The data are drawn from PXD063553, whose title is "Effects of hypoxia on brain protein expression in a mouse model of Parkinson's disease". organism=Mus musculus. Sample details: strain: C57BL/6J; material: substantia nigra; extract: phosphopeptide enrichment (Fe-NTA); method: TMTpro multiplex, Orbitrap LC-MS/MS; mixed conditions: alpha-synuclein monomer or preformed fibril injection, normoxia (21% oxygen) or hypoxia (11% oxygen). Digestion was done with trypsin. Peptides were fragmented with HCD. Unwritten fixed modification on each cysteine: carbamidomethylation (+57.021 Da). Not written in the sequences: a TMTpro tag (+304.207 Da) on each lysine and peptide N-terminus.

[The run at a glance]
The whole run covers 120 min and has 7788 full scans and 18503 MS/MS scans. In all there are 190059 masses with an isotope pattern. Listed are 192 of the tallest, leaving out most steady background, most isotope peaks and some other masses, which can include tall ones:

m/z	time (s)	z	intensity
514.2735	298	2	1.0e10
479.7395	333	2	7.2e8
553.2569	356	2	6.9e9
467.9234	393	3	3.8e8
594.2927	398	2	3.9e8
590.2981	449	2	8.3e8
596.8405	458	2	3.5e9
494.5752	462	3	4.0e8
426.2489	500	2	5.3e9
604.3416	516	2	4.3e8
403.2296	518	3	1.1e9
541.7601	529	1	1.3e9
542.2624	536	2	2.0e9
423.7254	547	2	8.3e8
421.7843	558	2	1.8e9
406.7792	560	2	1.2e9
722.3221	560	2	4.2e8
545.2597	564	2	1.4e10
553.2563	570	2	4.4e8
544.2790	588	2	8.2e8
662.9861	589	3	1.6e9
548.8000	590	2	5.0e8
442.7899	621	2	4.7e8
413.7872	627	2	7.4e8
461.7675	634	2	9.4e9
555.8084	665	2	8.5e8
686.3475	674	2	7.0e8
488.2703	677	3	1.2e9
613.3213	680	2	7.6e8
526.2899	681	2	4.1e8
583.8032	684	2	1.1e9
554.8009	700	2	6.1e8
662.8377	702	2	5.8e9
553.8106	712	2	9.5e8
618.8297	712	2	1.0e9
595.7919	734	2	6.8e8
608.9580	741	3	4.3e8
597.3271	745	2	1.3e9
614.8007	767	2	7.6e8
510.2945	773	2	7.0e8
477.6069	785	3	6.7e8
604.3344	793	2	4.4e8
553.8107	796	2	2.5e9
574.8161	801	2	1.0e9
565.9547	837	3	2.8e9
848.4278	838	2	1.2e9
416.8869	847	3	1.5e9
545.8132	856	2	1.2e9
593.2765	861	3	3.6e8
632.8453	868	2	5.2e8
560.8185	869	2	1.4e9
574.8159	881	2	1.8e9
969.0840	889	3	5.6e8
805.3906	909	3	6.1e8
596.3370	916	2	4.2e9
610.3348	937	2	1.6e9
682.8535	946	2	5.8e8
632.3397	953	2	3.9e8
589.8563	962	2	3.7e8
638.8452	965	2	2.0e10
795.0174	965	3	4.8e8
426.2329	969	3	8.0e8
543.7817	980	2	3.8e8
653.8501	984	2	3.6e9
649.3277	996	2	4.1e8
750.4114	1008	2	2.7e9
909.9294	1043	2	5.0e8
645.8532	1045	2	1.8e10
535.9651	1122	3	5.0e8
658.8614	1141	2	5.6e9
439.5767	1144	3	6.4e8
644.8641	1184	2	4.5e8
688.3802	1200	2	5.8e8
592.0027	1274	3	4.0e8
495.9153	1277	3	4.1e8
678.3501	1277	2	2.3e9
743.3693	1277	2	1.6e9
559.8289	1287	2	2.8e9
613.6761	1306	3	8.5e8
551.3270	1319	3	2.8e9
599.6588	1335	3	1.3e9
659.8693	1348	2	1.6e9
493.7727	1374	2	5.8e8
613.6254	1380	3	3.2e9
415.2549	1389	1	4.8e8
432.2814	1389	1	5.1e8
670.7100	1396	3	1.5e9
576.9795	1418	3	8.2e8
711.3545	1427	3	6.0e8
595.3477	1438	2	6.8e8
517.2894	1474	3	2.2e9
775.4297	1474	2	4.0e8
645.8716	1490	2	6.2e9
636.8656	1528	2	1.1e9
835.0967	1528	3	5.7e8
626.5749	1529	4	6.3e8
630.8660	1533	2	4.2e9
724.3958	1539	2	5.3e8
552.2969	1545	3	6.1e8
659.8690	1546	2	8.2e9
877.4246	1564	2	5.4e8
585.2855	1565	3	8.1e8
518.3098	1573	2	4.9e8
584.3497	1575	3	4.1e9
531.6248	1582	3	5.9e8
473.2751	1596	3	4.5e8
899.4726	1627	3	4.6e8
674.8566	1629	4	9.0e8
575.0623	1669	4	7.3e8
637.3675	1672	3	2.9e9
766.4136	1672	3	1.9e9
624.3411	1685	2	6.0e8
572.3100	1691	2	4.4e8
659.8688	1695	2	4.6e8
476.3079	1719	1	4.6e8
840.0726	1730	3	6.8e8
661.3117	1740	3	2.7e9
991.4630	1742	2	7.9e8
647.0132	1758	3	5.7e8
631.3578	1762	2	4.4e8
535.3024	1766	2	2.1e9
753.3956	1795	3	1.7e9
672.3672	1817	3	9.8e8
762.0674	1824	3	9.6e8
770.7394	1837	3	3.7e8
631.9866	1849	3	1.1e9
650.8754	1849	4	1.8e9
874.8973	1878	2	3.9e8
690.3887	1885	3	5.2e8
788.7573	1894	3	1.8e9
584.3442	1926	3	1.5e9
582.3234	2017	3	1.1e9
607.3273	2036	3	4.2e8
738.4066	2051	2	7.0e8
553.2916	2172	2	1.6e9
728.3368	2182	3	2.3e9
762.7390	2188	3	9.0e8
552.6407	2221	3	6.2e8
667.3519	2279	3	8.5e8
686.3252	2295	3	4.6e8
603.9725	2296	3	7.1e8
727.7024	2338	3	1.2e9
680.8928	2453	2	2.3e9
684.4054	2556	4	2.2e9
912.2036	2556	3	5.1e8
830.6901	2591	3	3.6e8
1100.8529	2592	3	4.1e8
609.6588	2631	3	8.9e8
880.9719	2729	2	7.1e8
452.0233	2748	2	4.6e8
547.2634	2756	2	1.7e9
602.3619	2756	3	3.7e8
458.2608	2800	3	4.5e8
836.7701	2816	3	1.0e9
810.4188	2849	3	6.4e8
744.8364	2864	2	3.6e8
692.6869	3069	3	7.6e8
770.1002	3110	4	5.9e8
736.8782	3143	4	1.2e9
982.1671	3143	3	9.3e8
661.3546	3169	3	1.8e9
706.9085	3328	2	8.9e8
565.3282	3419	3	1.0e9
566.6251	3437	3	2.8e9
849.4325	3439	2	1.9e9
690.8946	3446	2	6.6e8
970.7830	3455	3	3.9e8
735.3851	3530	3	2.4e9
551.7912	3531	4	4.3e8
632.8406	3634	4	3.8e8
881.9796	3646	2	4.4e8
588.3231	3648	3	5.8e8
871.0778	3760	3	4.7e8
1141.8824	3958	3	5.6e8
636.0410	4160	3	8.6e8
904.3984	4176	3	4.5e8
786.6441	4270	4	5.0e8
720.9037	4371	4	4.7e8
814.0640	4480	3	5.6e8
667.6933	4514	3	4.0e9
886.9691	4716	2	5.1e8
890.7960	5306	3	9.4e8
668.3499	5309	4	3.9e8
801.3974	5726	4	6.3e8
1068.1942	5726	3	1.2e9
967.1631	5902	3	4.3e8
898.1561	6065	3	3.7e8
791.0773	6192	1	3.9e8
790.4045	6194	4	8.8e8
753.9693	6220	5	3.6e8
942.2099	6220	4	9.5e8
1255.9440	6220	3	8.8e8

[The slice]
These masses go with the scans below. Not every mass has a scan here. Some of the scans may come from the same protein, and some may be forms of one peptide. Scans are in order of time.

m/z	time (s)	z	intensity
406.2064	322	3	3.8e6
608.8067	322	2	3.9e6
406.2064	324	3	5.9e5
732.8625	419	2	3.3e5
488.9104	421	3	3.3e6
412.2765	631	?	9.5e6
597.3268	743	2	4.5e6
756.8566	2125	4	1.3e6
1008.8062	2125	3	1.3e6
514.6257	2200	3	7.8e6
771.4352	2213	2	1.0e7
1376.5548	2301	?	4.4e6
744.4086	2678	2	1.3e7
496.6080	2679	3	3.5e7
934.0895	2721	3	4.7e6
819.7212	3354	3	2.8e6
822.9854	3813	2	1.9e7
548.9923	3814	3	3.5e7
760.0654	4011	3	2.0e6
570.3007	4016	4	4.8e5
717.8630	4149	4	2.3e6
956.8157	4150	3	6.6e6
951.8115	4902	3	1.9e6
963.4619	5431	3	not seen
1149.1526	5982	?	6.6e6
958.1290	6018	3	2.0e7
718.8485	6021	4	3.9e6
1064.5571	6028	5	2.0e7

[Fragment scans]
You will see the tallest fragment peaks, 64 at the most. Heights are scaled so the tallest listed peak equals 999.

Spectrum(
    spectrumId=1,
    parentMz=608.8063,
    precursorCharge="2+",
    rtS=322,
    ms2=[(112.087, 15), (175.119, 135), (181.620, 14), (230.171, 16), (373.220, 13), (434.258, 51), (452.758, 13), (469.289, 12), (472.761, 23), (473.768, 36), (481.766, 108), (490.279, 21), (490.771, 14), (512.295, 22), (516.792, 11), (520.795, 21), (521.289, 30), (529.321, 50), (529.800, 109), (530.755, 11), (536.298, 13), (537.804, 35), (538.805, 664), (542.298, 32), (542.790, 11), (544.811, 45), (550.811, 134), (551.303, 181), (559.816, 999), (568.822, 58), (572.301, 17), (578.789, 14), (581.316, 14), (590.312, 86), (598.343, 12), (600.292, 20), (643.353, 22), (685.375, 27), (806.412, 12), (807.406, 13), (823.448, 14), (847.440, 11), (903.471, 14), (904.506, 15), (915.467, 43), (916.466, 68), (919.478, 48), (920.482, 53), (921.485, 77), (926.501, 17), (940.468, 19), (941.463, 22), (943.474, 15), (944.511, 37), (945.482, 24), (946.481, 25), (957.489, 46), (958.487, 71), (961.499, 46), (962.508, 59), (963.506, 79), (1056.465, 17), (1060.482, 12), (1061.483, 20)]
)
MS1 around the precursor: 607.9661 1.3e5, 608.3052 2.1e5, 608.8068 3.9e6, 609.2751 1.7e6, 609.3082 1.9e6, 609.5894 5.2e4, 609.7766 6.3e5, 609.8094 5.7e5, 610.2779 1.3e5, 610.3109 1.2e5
Fragment ions: 175.119 [y1 +R], 529.321 [y4 +PTR], 434.258 [b1 +E], 521.289 [b2 +S], 512.295 [y4-NH3], 598.343 [y5-H3PO4], 685.375 [y6-H3PO4], 590.312 [b3-H3PO4], 944.511 [b6-H3PO4], 472.761 [b6-H3PO4 2+], 559.816 [p-H3PO4 2+], 600.292 [p-NH3 2+], 112.087 [imm R-NH3]
Proposed peptide: ESS(+79.97)PTRR (very likely, 95%)
From: SRC kinase signaling inhibitor 1 (Srcin1, Q9QWI6) (or a close relative)

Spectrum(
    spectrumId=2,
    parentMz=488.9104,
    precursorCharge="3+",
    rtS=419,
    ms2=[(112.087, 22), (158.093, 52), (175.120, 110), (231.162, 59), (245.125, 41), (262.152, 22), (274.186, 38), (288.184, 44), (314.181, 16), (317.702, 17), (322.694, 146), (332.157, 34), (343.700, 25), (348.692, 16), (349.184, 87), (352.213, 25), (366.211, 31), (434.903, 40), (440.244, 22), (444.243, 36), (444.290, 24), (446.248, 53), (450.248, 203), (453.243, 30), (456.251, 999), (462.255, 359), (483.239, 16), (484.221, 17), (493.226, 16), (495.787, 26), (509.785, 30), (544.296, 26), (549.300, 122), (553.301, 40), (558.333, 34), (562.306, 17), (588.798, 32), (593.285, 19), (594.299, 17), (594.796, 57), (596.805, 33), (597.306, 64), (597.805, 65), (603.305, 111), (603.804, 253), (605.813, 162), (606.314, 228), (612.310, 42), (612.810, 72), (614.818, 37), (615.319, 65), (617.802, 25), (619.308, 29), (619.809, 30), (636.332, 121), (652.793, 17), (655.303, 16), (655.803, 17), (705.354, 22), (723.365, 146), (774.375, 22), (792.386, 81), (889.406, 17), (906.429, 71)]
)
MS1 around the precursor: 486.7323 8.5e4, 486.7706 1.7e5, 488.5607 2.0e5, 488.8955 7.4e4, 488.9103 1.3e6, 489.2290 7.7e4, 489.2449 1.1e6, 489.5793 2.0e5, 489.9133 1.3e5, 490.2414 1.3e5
Fragment ions: 175.120 [y1 +R], 262.152 [y2 +S], 349.184 [y3 +S], 549.300 [y5 +SL], 636.332 [y6 +S], 723.365 [y7 +S], 231.162 [b1 2+ +R], 288.184 [b2 2+ +N], 158.093 [y1-NH3], 245.125 [y2-NH3], 332.157 [y3-NH3], 619.308 [y6-NH3], 705.354 [y7-H2O], 792.386 [y8-H3PO4], 906.429 [y9-H3PO4], 558.333 [b2-NH3], 322.694 [b3-H3PO4 2+], 366.211 [b4-H3PO4 2+], 453.243 [b6-H3PO4 2+], 493.226 [b6-H2O 2+], 509.785 [b7-H3PO4 2+], 553.301 [b8-H3PO4 2+], 593.285 [b8-H2O 2+], 456.251 [p-H3PO4 3+], 483.239 [p-NH3 3+], 112.087 [imm R-NH3]
Proposed peptide: RNS(+79.97)SSSLSSR (near certain, 98%)
From: Rho GTPase-activating protein 7 (Dlc1, Q9R0Z9)

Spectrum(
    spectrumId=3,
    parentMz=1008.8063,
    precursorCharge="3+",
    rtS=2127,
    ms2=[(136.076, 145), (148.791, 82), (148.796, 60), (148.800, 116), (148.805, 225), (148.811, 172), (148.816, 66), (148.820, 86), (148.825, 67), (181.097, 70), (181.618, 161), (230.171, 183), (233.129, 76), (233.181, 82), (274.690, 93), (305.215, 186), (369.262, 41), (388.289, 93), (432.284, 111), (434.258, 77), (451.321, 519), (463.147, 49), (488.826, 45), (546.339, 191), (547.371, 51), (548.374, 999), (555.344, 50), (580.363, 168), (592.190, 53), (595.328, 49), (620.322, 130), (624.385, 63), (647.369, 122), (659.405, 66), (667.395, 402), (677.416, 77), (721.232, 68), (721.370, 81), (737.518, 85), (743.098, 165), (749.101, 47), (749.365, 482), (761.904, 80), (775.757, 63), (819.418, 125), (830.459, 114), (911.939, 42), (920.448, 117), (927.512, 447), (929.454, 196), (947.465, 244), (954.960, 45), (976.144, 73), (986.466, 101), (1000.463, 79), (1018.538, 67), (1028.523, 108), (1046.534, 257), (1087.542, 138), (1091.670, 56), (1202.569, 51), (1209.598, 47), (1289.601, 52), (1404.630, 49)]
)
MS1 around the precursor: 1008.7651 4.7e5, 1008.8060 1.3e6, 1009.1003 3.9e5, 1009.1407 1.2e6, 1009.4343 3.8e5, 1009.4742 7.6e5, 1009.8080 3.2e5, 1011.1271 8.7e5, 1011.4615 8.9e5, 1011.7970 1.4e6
Fragment ions: 451.321 [y1 +K], 580.363 [y2 +E], 667.395 [y3 +S], 830.459 [y4 +Y], 927.512 [y5 +P], 1087.542 [y6 +C], 1202.569 [y7 +D], 1289.601 [y8 +S], 1404.630 [y9 +D], 737.518 [b1 +K], 369.262 [b1 2+], 595.328 [b5 2+], 432.284 [b3-H3PO4 2+], 488.826 [b4-H3PO4 2+], 1091.670 [b5-H3PO4], 546.339 [b5-H3PO4 2+], 647.369 [b7-H3PO4 2+], 761.904 [b9-H3PO4 2+], 819.418 [b10-H3PO4 2+], 920.448 [b12-H3PO4 2+], 1000.463 [b13-H3PO4 2+], 976.144 [p-H3PO4 3+], 136.076 [imm Y], 305.215 [intact tag]
Proposed peptide: KGS(+79.97)LDSDNDDSDCPYSEK (near certain, 99%)
From: Electrogenic sodium bicarbonate cotransporter 1 (Slc4a4, O88343)

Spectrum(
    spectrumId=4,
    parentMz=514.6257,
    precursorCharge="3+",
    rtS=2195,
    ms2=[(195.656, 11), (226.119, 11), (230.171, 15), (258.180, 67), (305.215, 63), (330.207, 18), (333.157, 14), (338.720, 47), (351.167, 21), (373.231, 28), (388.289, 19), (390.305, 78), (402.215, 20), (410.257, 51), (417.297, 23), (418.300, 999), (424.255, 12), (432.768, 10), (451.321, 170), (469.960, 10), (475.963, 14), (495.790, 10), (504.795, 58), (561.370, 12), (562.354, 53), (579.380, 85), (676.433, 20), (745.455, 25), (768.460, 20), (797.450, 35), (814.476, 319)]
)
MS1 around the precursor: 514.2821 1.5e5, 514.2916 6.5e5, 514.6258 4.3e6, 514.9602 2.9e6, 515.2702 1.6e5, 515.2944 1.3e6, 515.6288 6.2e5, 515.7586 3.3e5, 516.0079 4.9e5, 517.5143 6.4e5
Fragment ions: 451.321 [y1 +K], 579.380 [y2 +Q], 676.433 [y3 +P], 338.720 [y3 2+], 418.300 [b1 +L], 561.370 [y2-H2O], 562.354 [y2-NH3], 330.207 [y3-NH3 2+], 745.455 [y4-H3PO4], 373.231 [y4-H3PO4 2+], 768.460 [b5-H3PO4], 390.305 [a1], 226.119 [int(PQ)], 305.215 [intact tag]
Proposed peptide: LPPSS(+79.97)PQK (very likely, 95%); LPPS(+79.97)SPQK (long shot, 5%)
From: SRC kinase signaling inhibitor 1 (Srcin1, Q9QWI6)

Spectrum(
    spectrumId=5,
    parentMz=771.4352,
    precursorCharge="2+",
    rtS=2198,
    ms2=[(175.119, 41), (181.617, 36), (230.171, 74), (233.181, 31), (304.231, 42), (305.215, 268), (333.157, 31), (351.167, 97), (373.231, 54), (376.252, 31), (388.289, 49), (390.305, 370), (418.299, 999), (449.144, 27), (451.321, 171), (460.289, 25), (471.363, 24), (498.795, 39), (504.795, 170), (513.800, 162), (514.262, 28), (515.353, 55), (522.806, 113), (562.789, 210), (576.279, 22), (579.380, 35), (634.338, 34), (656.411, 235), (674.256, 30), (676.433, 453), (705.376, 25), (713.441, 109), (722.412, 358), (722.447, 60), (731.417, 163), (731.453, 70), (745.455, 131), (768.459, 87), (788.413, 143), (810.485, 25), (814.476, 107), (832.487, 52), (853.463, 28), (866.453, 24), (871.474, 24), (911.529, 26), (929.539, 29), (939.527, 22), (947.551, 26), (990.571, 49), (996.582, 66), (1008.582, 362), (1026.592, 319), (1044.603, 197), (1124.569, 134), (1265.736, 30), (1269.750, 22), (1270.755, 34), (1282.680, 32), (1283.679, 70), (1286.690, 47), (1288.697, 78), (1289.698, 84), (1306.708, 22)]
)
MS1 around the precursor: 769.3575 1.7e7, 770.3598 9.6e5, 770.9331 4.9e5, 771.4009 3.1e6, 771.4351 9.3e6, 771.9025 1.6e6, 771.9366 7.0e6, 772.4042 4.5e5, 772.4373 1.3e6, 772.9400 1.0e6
Same neutral mass as scan 4, at another charge and at about the same time. Shared peaks include scan 4's b1, y1, y2 and y3.
Fragment ions: 451.321 [y1 +K], 579.380 [y2 +Q], 676.433 [y3 +P], 514.262 [y6 2+ +PSS(+79.97)], 1124.569 [y7 +P], 562.789 [y7 2+], 418.299 [b1 +L], 515.353 [b2 +P], 745.455 [y4-H3PO4], 373.231 [y4-H3PO4 2+], 832.487 [y5-H3PO4], 929.539 [y6-H3PO4], 1026.592 [y7-H3PO4], 513.800 [y7-H3PO4 2+], 768.459 [b5-H3PO4], 390.305 [a1], 722.447 [p-H3PO4 2+], 449.144 [int(PPSS(+79.97))], 674.256 [int(PPSS(+79.97)PQ)], 305.215 [intact tag]
Proposed peptide: LPPSS(+79.97)PQK (near certain, 99%)
From: SRC kinase signaling inhibitor 1 (Srcin1, Q9QWI6)

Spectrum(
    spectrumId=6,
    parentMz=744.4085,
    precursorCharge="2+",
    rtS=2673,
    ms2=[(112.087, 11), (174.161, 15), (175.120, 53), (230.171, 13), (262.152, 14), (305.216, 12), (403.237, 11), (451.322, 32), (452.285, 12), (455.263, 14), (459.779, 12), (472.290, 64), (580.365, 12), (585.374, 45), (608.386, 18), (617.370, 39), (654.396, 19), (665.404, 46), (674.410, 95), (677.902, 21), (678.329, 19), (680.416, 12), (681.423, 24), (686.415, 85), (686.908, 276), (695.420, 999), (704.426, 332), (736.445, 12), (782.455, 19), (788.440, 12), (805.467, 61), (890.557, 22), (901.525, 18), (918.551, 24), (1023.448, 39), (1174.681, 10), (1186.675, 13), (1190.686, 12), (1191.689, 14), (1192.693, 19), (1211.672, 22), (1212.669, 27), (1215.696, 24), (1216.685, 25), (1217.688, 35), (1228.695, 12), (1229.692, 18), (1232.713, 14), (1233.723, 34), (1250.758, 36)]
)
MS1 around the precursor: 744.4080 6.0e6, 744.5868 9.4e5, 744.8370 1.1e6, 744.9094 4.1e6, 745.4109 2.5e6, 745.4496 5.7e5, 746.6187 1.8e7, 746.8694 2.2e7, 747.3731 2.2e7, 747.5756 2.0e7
Fragment ions: 175.120 [y1 +R], 262.152 [y2 +S], 472.290 [y4 +PL], 585.374 [y5 +L], 452.285 [b1 +F], 608.386 [b2 +R], 736.445 [b3 +Q], 455.263 [y4-NH3], 654.396 [y6-H3PO4], 782.455 [y7-H3PO4], 805.467 [b4-H3PO4], 403.237 [b4-H3PO4 2+], 918.551 [b5-H3PO4], 459.779 [b5-H3PO4 2+], 695.420 [p-H3PO4 2+], 112.087 [imm R-NH3], 305.216 [intact tag]
Proposed peptide: FRQS(+79.97)LPLSR (near certain, 99%)
From: SRC kinase signaling inhibitor 1 (Srcin1, Q9QWI6)

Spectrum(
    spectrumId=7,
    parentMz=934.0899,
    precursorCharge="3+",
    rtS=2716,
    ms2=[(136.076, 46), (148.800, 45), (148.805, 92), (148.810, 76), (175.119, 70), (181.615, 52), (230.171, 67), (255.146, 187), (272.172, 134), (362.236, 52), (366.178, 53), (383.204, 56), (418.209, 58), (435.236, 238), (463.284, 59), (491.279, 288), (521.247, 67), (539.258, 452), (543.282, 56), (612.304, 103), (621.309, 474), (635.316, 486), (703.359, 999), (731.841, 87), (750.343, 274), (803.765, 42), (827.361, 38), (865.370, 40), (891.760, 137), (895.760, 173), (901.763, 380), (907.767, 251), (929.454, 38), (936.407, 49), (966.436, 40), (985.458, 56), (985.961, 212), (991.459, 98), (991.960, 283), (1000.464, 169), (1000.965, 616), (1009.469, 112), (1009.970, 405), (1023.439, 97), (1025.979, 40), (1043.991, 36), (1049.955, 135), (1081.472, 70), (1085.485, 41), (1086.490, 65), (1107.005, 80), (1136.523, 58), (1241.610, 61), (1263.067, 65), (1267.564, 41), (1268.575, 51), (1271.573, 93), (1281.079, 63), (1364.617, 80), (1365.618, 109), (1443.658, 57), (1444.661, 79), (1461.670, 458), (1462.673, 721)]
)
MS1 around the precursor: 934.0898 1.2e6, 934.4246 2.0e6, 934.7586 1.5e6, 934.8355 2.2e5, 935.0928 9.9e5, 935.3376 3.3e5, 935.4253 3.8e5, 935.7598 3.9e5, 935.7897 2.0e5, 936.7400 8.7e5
Fragment ions: 175.119 [y1 +R], 272.172 [y2 +P], 435.236 [y3 +Y], 635.316 [y5 +AE], 750.343 [y6 +D], 865.370 [y7 +D], 936.407 [y8 +A], 1023.439 [y9 +S], 1136.523 [y10 +L], 1267.564 [y11 +M], 1364.617 [y12 +P], 1461.670 [y13 +P], 362.236 [b1 +G], 491.279 [b2 +E], 703.359 [b4 +PD], 929.454 [b6 +PE], 543.282 [b7 2+ +R], 255.146 [y2-NH3], 418.209 [y3-NH3], 1443.658 [y13-H2O], 1000.464 [y18-H3PO4 2+], 1241.610 [b9-H3PO4], 621.309 [b9-H3PO4 2+], 463.284 [a2], 383.204 [int(PER)], 136.076 [imm Y], 1268.575 [y11 isotope], 1365.618 [y12 isotope], 1444.661 [y13-H2O isotope], 1462.673 [y13 isotope]
Proposed peptide: GEPDPERSS(+79.97)PPMLSADDAEYPR (very likely, 85%); GEPDPERS(+79.97)SPPMLSADDAEYPR (long shot, 10%)
From: SRC kinase signaling inhibitor 1 (Srcin1, Q9QWI6)

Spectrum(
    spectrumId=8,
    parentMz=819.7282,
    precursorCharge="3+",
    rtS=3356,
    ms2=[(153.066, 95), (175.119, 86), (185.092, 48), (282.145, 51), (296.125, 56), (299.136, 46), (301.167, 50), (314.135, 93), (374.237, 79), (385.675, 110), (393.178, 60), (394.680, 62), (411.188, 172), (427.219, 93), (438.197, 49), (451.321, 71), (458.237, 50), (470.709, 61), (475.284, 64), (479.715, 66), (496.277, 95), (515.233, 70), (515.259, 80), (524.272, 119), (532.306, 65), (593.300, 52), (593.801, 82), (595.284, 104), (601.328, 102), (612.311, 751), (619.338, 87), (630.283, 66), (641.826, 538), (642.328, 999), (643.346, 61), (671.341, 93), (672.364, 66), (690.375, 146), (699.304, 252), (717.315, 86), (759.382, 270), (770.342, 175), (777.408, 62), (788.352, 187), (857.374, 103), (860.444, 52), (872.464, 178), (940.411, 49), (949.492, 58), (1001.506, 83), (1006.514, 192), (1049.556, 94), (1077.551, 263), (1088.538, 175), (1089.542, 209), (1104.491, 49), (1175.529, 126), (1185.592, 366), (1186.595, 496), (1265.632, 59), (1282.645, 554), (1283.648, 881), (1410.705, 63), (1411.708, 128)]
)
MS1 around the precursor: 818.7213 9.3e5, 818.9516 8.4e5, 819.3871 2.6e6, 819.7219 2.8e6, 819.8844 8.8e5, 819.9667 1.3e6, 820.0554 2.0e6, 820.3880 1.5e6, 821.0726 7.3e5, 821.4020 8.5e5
Fragment ions: 175.119 [y1 +R], 458.237 [y4 +PGE], 515.259 [y5 +G], 612.311 [y6 +P], 759.382 [y7 +F], 872.464 [y8 +L], 1001.506 [y9 +E], 1088.538 [y10 +S], 1185.592 [y11 +P], 593.300 [y11 2+], 1282.645 [y12 +P], 641.826 [y12 2+], 1410.705 [y14 +GA], 630.283 [b3 +S(+79.97)TG], 717.315 [b4 +S], 788.352 [b5 +A], 1104.491 [b9], 1175.529 [b10 +A], 595.284 [y6-NH3], 475.284 [b2-H3PO4], 532.306 [b3-H3PO4], 619.338 [b4-H3PO4], 699.304 [b4-H2O], 690.375 [b5-H3PO4], 770.342 [b5-H2O], 777.408 [b6-H3PO4], 857.374 [b6-H2O], 949.492 [b8-H3PO4], 1006.514 [b9-H3PO4], 1077.551 [b10-H3PO4], 185.092 [int(PS)], 282.145 [int(PPS)], 296.125 [int(PSE-H2O)], 314.135 [int(PSE)], 411.188 [int(PPSE)], 427.219 [int(PSEL)], 438.197 [int(PGPGE)], 524.272 [int(PPSEL)], 671.341 [int(PPSELF)], 1089.542 [y10 isotope], 1186.595 [y11 isotope]
Proposed peptide: S(+79.97)TGSASTAGAPPSELFPGPGER (likely, 75%); ST(+79.97)GSASTAGAPPSELFPGPGER (long shot, 20%)
From: SRC kinase signaling inhibitor 1 (Srcin1, Q9QWI6)

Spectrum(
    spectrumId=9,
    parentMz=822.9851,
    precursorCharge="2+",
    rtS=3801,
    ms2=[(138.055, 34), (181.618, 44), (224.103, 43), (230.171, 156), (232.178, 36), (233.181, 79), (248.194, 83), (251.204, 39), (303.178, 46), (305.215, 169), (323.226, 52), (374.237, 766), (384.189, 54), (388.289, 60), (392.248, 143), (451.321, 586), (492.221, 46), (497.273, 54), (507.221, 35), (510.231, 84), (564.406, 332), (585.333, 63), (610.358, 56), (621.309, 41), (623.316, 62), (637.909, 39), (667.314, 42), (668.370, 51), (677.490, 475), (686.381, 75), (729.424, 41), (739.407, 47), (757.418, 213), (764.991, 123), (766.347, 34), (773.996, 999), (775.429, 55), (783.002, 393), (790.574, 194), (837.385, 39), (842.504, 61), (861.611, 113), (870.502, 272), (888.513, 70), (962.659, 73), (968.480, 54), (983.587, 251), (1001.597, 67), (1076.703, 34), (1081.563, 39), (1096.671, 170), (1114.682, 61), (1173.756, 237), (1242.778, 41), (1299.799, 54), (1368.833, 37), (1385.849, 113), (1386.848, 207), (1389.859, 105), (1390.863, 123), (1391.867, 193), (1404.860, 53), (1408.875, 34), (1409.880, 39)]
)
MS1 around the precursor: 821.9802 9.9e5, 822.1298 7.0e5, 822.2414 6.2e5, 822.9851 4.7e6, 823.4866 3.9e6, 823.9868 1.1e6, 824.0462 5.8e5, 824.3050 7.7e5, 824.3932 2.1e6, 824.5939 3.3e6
Fragment ions: 451.321 [y1 +K], 564.406 [y2 +I], 677.490 [y3 +L], 790.574 [y4 +I], 861.611 [y5 +A], 962.659 [y6 +T], 1076.703 [y7 +N], 1173.756 [y8 +P], 968.480 [b6], 1081.563 [b7 +L], 585.333 [b3-H3PO4], 686.381 [b4-H3PO4], 766.347 [b4-H2O], 757.418 [b5-H3PO4], 837.385 [b5-H2O], 870.502 [b6-H3PO4], 983.587 [b7-H3PO4], 1096.671 [b8-H3PO4], 773.996 [p-H3PO4 2+], 384.189 [int(PNTA)], 497.273 [int(PNTAI)], 610.358 [int(PNTAIL)], 305.215 [intact tag]
Proposed peptide: S(+79.97)PNTAILIK (near certain, 99%)
From: SRC kinase signaling inhibitor 1 (Srcin1, Q9QWI6)

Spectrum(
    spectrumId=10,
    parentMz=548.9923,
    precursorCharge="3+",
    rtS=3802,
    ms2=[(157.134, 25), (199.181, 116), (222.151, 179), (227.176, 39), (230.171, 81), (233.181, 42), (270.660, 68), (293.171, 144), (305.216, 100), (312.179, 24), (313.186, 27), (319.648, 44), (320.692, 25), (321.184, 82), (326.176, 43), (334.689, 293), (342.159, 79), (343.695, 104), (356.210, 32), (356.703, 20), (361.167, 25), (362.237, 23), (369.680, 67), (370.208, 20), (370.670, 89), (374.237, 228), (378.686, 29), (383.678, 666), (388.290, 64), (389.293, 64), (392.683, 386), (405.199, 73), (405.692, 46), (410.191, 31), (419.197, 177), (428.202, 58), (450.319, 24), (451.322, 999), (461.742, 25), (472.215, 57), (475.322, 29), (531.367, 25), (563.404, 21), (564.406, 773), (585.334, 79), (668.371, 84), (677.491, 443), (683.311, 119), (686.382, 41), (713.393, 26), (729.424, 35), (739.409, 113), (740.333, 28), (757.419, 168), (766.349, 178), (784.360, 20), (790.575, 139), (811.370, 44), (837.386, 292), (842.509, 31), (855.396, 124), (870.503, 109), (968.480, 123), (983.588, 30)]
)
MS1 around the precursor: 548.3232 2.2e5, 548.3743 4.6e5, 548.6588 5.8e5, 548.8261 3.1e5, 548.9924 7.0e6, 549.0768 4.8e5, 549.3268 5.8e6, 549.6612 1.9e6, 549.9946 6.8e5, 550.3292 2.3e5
The same neutral mass as scan 9, at another charge and at about the same time. The peaks in common include that scan's b6, y1, y2, y3 and y4.
Fragment ions: 451.322 [y1 +K], 564.406 [y2 +I], 677.491 [y3 +L], 790.575 [y4 +I], 472.215 [b1 +S(+79.97)], 683.311 [b3 +PN], 784.360 [b4 +T], 855.396 [b5 +A], 968.480 [b6 +I], 585.334 [b3-H3PO4], 686.382 [b4-H3PO4], 766.349 [b4-H2O], 757.419 [b5-H3PO4], 837.386 [b5-H2O], 870.503 [b6-H3PO4], 983.588 [b7-H3PO4], 199.181 [int(IL-CO)], 227.176 [int(IL)], 305.216 [intact tag]
Proposed peptide: S(+79.97)PNTAILIK (near certain, 99%)
From: SRC kinase signaling inhibitor 1 (Srcin1, Q9QWI6)

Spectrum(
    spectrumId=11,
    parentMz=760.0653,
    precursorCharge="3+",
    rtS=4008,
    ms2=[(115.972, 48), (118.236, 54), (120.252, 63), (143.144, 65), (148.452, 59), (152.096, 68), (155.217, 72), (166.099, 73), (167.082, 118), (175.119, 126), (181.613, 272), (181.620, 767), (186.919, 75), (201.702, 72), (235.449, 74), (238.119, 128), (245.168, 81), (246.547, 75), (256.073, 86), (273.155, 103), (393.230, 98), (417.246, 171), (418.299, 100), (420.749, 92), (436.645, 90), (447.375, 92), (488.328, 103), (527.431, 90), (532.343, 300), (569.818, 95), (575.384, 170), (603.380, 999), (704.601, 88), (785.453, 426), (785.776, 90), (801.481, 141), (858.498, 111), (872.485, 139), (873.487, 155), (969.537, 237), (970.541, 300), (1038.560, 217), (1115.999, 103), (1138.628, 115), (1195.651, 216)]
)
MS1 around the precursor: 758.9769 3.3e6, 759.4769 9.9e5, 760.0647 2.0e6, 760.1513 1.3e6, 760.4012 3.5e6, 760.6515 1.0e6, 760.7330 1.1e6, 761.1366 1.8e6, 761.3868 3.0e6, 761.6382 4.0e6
Fragment ions: 175.119 [y1 +R], 417.246 [y3 +LE], 785.453 [y7], 393.230 [y7 2+], 872.485 [y8 +S], 969.537 [y9 +P], 418.299 [b1 +L], 532.343 [b3 +GG], 603.380 [b4 +A], 801.481 [b6 +PT], 858.498 [b7 +G], 1038.560 [y10-H3PO4], 575.384 [a4], 873.487 [y8 isotope]
Proposed peptide: LGGAPTGQGVS(+79.97)PSPSAILER (near certain, 99%)
From: SRC kinase signaling inhibitor 1 (Srcin1, Q9QWI6)

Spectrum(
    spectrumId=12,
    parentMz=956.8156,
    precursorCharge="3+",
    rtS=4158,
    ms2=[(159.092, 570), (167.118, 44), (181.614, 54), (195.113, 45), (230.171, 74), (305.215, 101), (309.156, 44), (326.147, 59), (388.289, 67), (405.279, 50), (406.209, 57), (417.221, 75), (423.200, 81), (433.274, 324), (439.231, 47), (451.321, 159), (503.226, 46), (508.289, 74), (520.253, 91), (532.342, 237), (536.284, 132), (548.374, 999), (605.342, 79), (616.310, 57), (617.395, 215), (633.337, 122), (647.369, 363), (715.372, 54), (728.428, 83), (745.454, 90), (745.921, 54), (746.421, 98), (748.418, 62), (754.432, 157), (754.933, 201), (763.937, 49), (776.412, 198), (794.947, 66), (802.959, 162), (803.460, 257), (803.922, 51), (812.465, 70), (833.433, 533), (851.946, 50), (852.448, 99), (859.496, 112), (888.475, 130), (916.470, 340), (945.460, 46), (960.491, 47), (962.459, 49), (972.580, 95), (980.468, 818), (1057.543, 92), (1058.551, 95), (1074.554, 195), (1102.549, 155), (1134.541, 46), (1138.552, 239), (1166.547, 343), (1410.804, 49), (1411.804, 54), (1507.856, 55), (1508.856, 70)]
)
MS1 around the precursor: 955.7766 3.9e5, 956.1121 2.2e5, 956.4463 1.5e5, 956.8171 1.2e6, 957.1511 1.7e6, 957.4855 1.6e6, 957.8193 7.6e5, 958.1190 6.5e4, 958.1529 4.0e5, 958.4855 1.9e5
Fragment ions: 451.321 [y1 +K], 548.374 [y2 +P], 715.372 [y3 +S(+79.97)], 851.946 [y12 2+], 433.274 [b1 +Q], 532.342 [b2 +V], 647.369 [b3 +D], 776.412 [b4 +E], 833.433 [b5 +G], 980.468 [b6 +M(+15.99)], 1166.547 [b7 +W], 617.395 [y3-H3PO4], 745.454 [y4-H3PO4], 859.496 [y5-H3PO4], 972.580 [y6-H3PO4], 1410.804 [y10-H3PO4], 1507.856 [y11-H3PO4], 754.432 [y11-H3PO4 2+], 802.959 [y12-H3PO4 2+], 916.470 [b6-CH4SO], 962.459 [b6-H2O], 1102.549 [b7-CH4SO], 405.279 [a1], 748.418 [a4], 1138.552 [a7], 167.118 [int(PP-CO)], 195.113 [int(PP)], 309.156 [int(PPN)], 326.147 [int(PNN)], 406.209 [int(PPPN)], 423.200 [int(PPNN)], 439.231 [int(PNNL)], 520.253 [int(PPPNN)], 536.284 [int(PPNNL)], 633.337 [int(PPPNNL)], 159.092 [imm W], 305.215 [intact tag], 754.933 [y11-H3PO4 2+ isotope], 803.460 [y12-H3PO4 2+ isotope], 852.448 [y12 2+ isotope], 1411.804 [y10-H3PO4 isotope], 1508.856 [y11-H3PO4 isotope]
Proposed peptide: QVDEGM(+15.99)WPPPNNLLNQS(+79.97)PK (near certain, 99%)
From: SRC kinase signaling inhibitor 1 (Srcin1, Q9QWI6)

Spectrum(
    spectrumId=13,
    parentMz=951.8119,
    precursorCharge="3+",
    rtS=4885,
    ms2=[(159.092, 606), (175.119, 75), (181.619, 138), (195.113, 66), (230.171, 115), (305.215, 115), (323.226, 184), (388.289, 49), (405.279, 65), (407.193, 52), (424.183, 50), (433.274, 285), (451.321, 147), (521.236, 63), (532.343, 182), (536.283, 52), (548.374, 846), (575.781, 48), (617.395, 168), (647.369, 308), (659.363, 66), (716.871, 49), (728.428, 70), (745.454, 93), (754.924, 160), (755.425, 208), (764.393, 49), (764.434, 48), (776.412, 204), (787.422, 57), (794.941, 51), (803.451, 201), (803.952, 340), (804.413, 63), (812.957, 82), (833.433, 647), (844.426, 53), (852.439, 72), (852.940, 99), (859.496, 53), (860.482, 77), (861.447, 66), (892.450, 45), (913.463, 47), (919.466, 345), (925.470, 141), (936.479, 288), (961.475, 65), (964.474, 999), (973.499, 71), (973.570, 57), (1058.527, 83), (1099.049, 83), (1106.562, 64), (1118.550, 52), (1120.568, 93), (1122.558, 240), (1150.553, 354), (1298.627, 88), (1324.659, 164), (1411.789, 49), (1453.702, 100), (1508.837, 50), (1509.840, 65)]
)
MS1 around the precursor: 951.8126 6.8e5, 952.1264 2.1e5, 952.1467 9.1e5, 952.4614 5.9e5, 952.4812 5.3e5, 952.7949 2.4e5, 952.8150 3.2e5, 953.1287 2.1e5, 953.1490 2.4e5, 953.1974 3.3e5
Against scan 12, this peptide measures about 15.01 Da lighter. Shared peaks include scan 12's b1, b2, b3, b4, b5, y1 and y2.
Fragment ions: 451.321 [y1 +K], 548.374 [y2 +P], 852.439 [y12 2+], 433.274 [b1 +Q], 532.343 [b2 +V], 647.369 [b3 +D], 776.412 [b4 +E], 833.433 [b5 +G], 964.474 [b6 +M], 1150.553 [b7 +W], 617.395 [y3-H3PO4], 745.454 [y4-H3PO4], 860.482 [y5-H3PO4], 973.570 [y6-H3PO4], 1411.789 [y10-H3PO4], 1508.837 [y11-H3PO4], 754.924 [y11-H3PO4 2+], 803.451 [y12-H3PO4 2+], 936.479 [y13-H2O 2+], 405.279 [a1], 1122.558 [a7], 195.113 [int(PP)], 536.283 [int(PPNNL)], 159.092 [imm W], 305.215 [intact tag], 755.425 [y11-H3PO4 2+ isotope], 803.952 [y12-H3PO4 2+ isotope], 852.940 [y12 2+ isotope], 1509.840 [y11-H3PO4 isotope]
Proposed peptide: QVDEGMWPPPNNLLN(+0.98)QS(+79.97)PK (likely, 65%); QVDEGMWPPPN(+0.98)NLLNQS(+79.97)PK (long shot, 10%); QVDEGMWPPPNN(+0.98)LLNQS(+79.97)PK (long shot, 10%)
From: SRC kinase signaling inhibitor 1 (Srcin1, Q9QWI6)

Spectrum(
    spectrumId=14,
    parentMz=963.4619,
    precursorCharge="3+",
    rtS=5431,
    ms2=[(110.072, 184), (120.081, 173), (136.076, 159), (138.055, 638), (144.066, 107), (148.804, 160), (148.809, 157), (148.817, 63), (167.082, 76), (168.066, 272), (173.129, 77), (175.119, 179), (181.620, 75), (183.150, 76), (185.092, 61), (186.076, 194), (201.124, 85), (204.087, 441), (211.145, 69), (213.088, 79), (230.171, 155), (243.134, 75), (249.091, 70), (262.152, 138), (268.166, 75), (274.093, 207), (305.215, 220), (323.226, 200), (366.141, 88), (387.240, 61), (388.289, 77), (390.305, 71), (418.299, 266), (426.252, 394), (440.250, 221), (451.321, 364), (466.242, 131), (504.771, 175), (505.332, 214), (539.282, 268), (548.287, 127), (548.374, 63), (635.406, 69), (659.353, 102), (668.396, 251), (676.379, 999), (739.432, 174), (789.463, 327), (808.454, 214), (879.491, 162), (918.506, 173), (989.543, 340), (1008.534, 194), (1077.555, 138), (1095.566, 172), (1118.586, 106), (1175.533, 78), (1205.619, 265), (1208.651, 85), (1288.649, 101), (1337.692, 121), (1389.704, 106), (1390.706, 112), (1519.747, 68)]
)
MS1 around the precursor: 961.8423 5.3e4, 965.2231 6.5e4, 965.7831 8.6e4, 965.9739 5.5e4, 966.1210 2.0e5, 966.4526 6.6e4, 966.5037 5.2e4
Fragment ions: 175.119 [y1 +R], 262.152 [y2 +S], 466.242 [y4 +GF], 676.379 [y6 +PL], 789.463 [y7 +L], 918.506 [y8 +E], 989.543 [y9 +A], 1118.586 [y10 +E], 1205.619 [y11 +S], 418.299 [b1 +L], 505.332 [b2 +S], 668.396 [b3 +Y], 739.432 [b4 +A], 659.353 [y6-NH3], 1288.649 [y12-CH4SO], 1389.704 [y13-CH4SO], 808.454 [b5-H3PO4], 879.491 [b6-H3PO4], 1008.534 [b7-H3PO4], 1095.566 [b8-H3PO4], 1175.533 [b8-H2O], 1208.651 [b9-H3PO4], 1337.692 [b10-H3PO4], 390.305 [a1], 173.129 [int(SL-CO)], 183.150 [int(LP-CO)], 201.124 [int(SL)], 211.145 [int(LP)], 243.134 [int(LE)], 249.091 [int(TM(+15.99))], 268.166 [int(PLG)], 120.081 [imm F], 136.076 [imm Y], 305.215 [intact tag], 1390.706 [y13-CH4SO isotope]
Proposed peptide: LSYAS(+79.97)AESLETM(+15.99)SEAELPLGFSR (near certain, 99%)
From: SRC kinase signaling inhibitor 1 (Srcin1, Q9QWI6)

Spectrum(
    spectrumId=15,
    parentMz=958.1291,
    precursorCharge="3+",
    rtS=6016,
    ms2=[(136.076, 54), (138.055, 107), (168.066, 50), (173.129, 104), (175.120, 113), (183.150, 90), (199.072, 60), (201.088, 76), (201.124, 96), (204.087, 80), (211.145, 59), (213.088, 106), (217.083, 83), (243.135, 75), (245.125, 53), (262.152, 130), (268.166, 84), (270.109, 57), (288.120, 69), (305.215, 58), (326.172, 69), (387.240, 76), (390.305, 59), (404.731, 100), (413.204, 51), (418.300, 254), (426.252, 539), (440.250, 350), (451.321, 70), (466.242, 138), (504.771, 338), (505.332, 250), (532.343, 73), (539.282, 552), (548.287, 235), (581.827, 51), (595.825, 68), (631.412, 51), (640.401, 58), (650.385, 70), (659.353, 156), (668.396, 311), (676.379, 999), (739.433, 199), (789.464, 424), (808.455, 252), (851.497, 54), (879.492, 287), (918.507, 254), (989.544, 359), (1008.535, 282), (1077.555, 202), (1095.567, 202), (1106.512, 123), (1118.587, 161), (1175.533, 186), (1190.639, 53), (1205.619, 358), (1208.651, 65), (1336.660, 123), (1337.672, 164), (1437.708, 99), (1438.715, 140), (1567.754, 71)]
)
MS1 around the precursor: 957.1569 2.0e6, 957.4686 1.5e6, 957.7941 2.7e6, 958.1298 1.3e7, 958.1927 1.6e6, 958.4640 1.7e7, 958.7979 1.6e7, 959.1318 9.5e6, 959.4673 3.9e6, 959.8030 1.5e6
Compared with scan 14, the neutral mass is about 16.00 Da lighter. Shared peaks include scan 14's y2, y4, y6, y7, y8, y9, y10 and y11.
Fragment ions: 175.120 [y1 +R], 262.152 [y2 +S], 466.242 [y4 +GF], 676.379 [y6 +PL], 789.464 [y7 +L], 918.507 [y8 +E], 989.544 [y9 +A], 1118.587 [y10 +E], 1205.619 [y11 +S], 1336.660 [y12 +M], 1437.708 [y13 +T], 418.300 [b1 +L], 505.332 [b2 +S], 668.396 [b3 +Y], 739.433 [b4 +A], 1106.512 [b7 +S(+79.97)AE], 245.125 [y2-NH3], 659.353 [y6-NH3], 650.385 [b3-H2O], 808.455 [b5-H3PO4], 879.492 [b6-H3PO4], 1008.535 [b7-H3PO4], 1095.567 [b8-H3PO4], 1175.533 [b8-H2O], 1208.651 [b9-H3PO4], 390.305 [a1], 640.401 [a3], 173.129 [int(SL-CO)], 183.150 [int(LP-CO)], 199.072 [int(ES-H2O)], 201.088 [int(AE)], 201.124 [int(SL)], 211.145 [int(LP)], 217.083 [int(ES)], 243.135 [int(LE)], 268.166 [int(PLG)], 270.109 [int(AES-H2O)], 288.120 [int(AES)], 136.076 [imm Y], 305.215 [intact tag], 1337.672 [y12 isotope], 1438.715 [y13 isotope]
Proposed peptide: LSYAS(+79.97)AESLETMSEAELPLGFSR (near certain, 99%)
From: SRC kinase signaling inhibitor 1 (Srcin1, Q9QWI6)

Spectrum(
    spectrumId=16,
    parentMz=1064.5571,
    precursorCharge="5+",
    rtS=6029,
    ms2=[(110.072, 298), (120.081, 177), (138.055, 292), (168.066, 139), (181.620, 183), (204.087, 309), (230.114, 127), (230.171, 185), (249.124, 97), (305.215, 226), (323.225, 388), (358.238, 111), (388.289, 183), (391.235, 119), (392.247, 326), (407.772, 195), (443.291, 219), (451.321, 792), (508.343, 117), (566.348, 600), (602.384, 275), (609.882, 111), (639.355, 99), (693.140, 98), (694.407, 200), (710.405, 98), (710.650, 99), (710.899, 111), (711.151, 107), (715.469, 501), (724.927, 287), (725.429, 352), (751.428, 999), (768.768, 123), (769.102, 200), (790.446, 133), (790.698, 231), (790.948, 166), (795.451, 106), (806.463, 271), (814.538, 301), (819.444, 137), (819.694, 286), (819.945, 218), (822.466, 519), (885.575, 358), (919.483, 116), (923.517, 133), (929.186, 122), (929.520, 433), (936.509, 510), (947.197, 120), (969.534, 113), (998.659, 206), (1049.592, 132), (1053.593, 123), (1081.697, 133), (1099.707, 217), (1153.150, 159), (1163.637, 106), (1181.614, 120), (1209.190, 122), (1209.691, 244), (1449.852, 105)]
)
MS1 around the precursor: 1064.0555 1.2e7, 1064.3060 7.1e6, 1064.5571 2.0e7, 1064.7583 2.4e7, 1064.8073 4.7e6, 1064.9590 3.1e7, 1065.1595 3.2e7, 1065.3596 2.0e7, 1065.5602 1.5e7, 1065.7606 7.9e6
Fragment ions: -
Proposed peptide: none found

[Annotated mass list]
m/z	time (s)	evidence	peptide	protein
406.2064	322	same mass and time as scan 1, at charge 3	ESS(+79.97)PTRR	Srcin1 (or a close relative)
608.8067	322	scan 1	ESS(+79.97)PTRR	Srcin1 (or a close relative)
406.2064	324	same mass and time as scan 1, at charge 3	ESS(+79.97)PTRR	Srcin1 (or a close relative)
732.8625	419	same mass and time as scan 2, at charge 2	RNS(+79.97)SSSLSSR	Dlc1
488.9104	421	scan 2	RNS(+79.97)SSSLSSR	Dlc1
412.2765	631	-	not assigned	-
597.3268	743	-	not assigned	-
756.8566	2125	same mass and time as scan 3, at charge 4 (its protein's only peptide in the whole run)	KGS(+79.97)LDSDNDDSDCPYSEK	Slc4a4 (rests on one peptide)
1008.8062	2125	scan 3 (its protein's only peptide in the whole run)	KGS(+79.97)LDSDNDDSDCPYSEK	Slc4a4 (rests on one peptide)
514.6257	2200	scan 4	LPPSS(+79.97)PQK (site uncertain)	Srcin1
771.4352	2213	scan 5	LPPSS(+79.97)PQK	Srcin1
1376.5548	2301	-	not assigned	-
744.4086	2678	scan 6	FRQS(+79.97)LPLSR	Srcin1
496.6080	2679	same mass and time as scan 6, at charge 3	FRQS(+79.97)LPLSR	Srcin1
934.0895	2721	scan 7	GEPDPERSS(+79.97)PPMLSADDAEYPR (site uncertain)	Srcin1
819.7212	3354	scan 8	S(+79.97)TGSASTAGAPPSELFPGPGER (site uncertain)	Srcin1
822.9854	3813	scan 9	S(+79.97)PNTAILIK	Srcin1
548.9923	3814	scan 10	S(+79.97)PNTAILIK	Srcin1
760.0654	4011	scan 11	LGGAPTGQGVS(+79.97)PSPSAILER	Srcin1
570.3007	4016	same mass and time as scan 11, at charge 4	LGGAPTGQGVS(+79.97)PSPSAILER	Srcin1
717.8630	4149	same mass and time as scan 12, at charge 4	QVDEGM(+15.99)WPPPNNLLNQS(+79.97)PK	Srcin1
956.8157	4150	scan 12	QVDEGM(+15.99)WPPPNNLLNQS(+79.97)PK	Srcin1
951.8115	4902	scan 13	QVDEGMWPPPNNLLN(+0.98)QS(+79.97)PK (uncertain)	Srcin1
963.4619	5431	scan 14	LSYAS(+79.97)AESLETM(+15.99)SEAELPLGFSR	Srcin1
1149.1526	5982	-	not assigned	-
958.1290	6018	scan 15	LSYAS(+79.97)AESLETMSEAELPLGFSR	Srcin1
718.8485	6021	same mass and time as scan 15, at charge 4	LSYAS(+79.97)AESLETMSEAELPLGFSR	Srcin1
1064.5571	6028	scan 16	not assigned	-

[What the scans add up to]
- Scans 1, 4, 5, 6, 7, 8, 9, 10, 11, 12, 13, 14 and 15: 9 peptides of SRC kinase signaling inhibitor 1 (Srcin1, Q9QWI6). These scans cover residues 39-60, 204-226, 230-238, 293-301, 355-361, 420-439, 536-543, 595-616 and 895-913 of its 1250 residues. 1 of the peptides could also come from a close relative.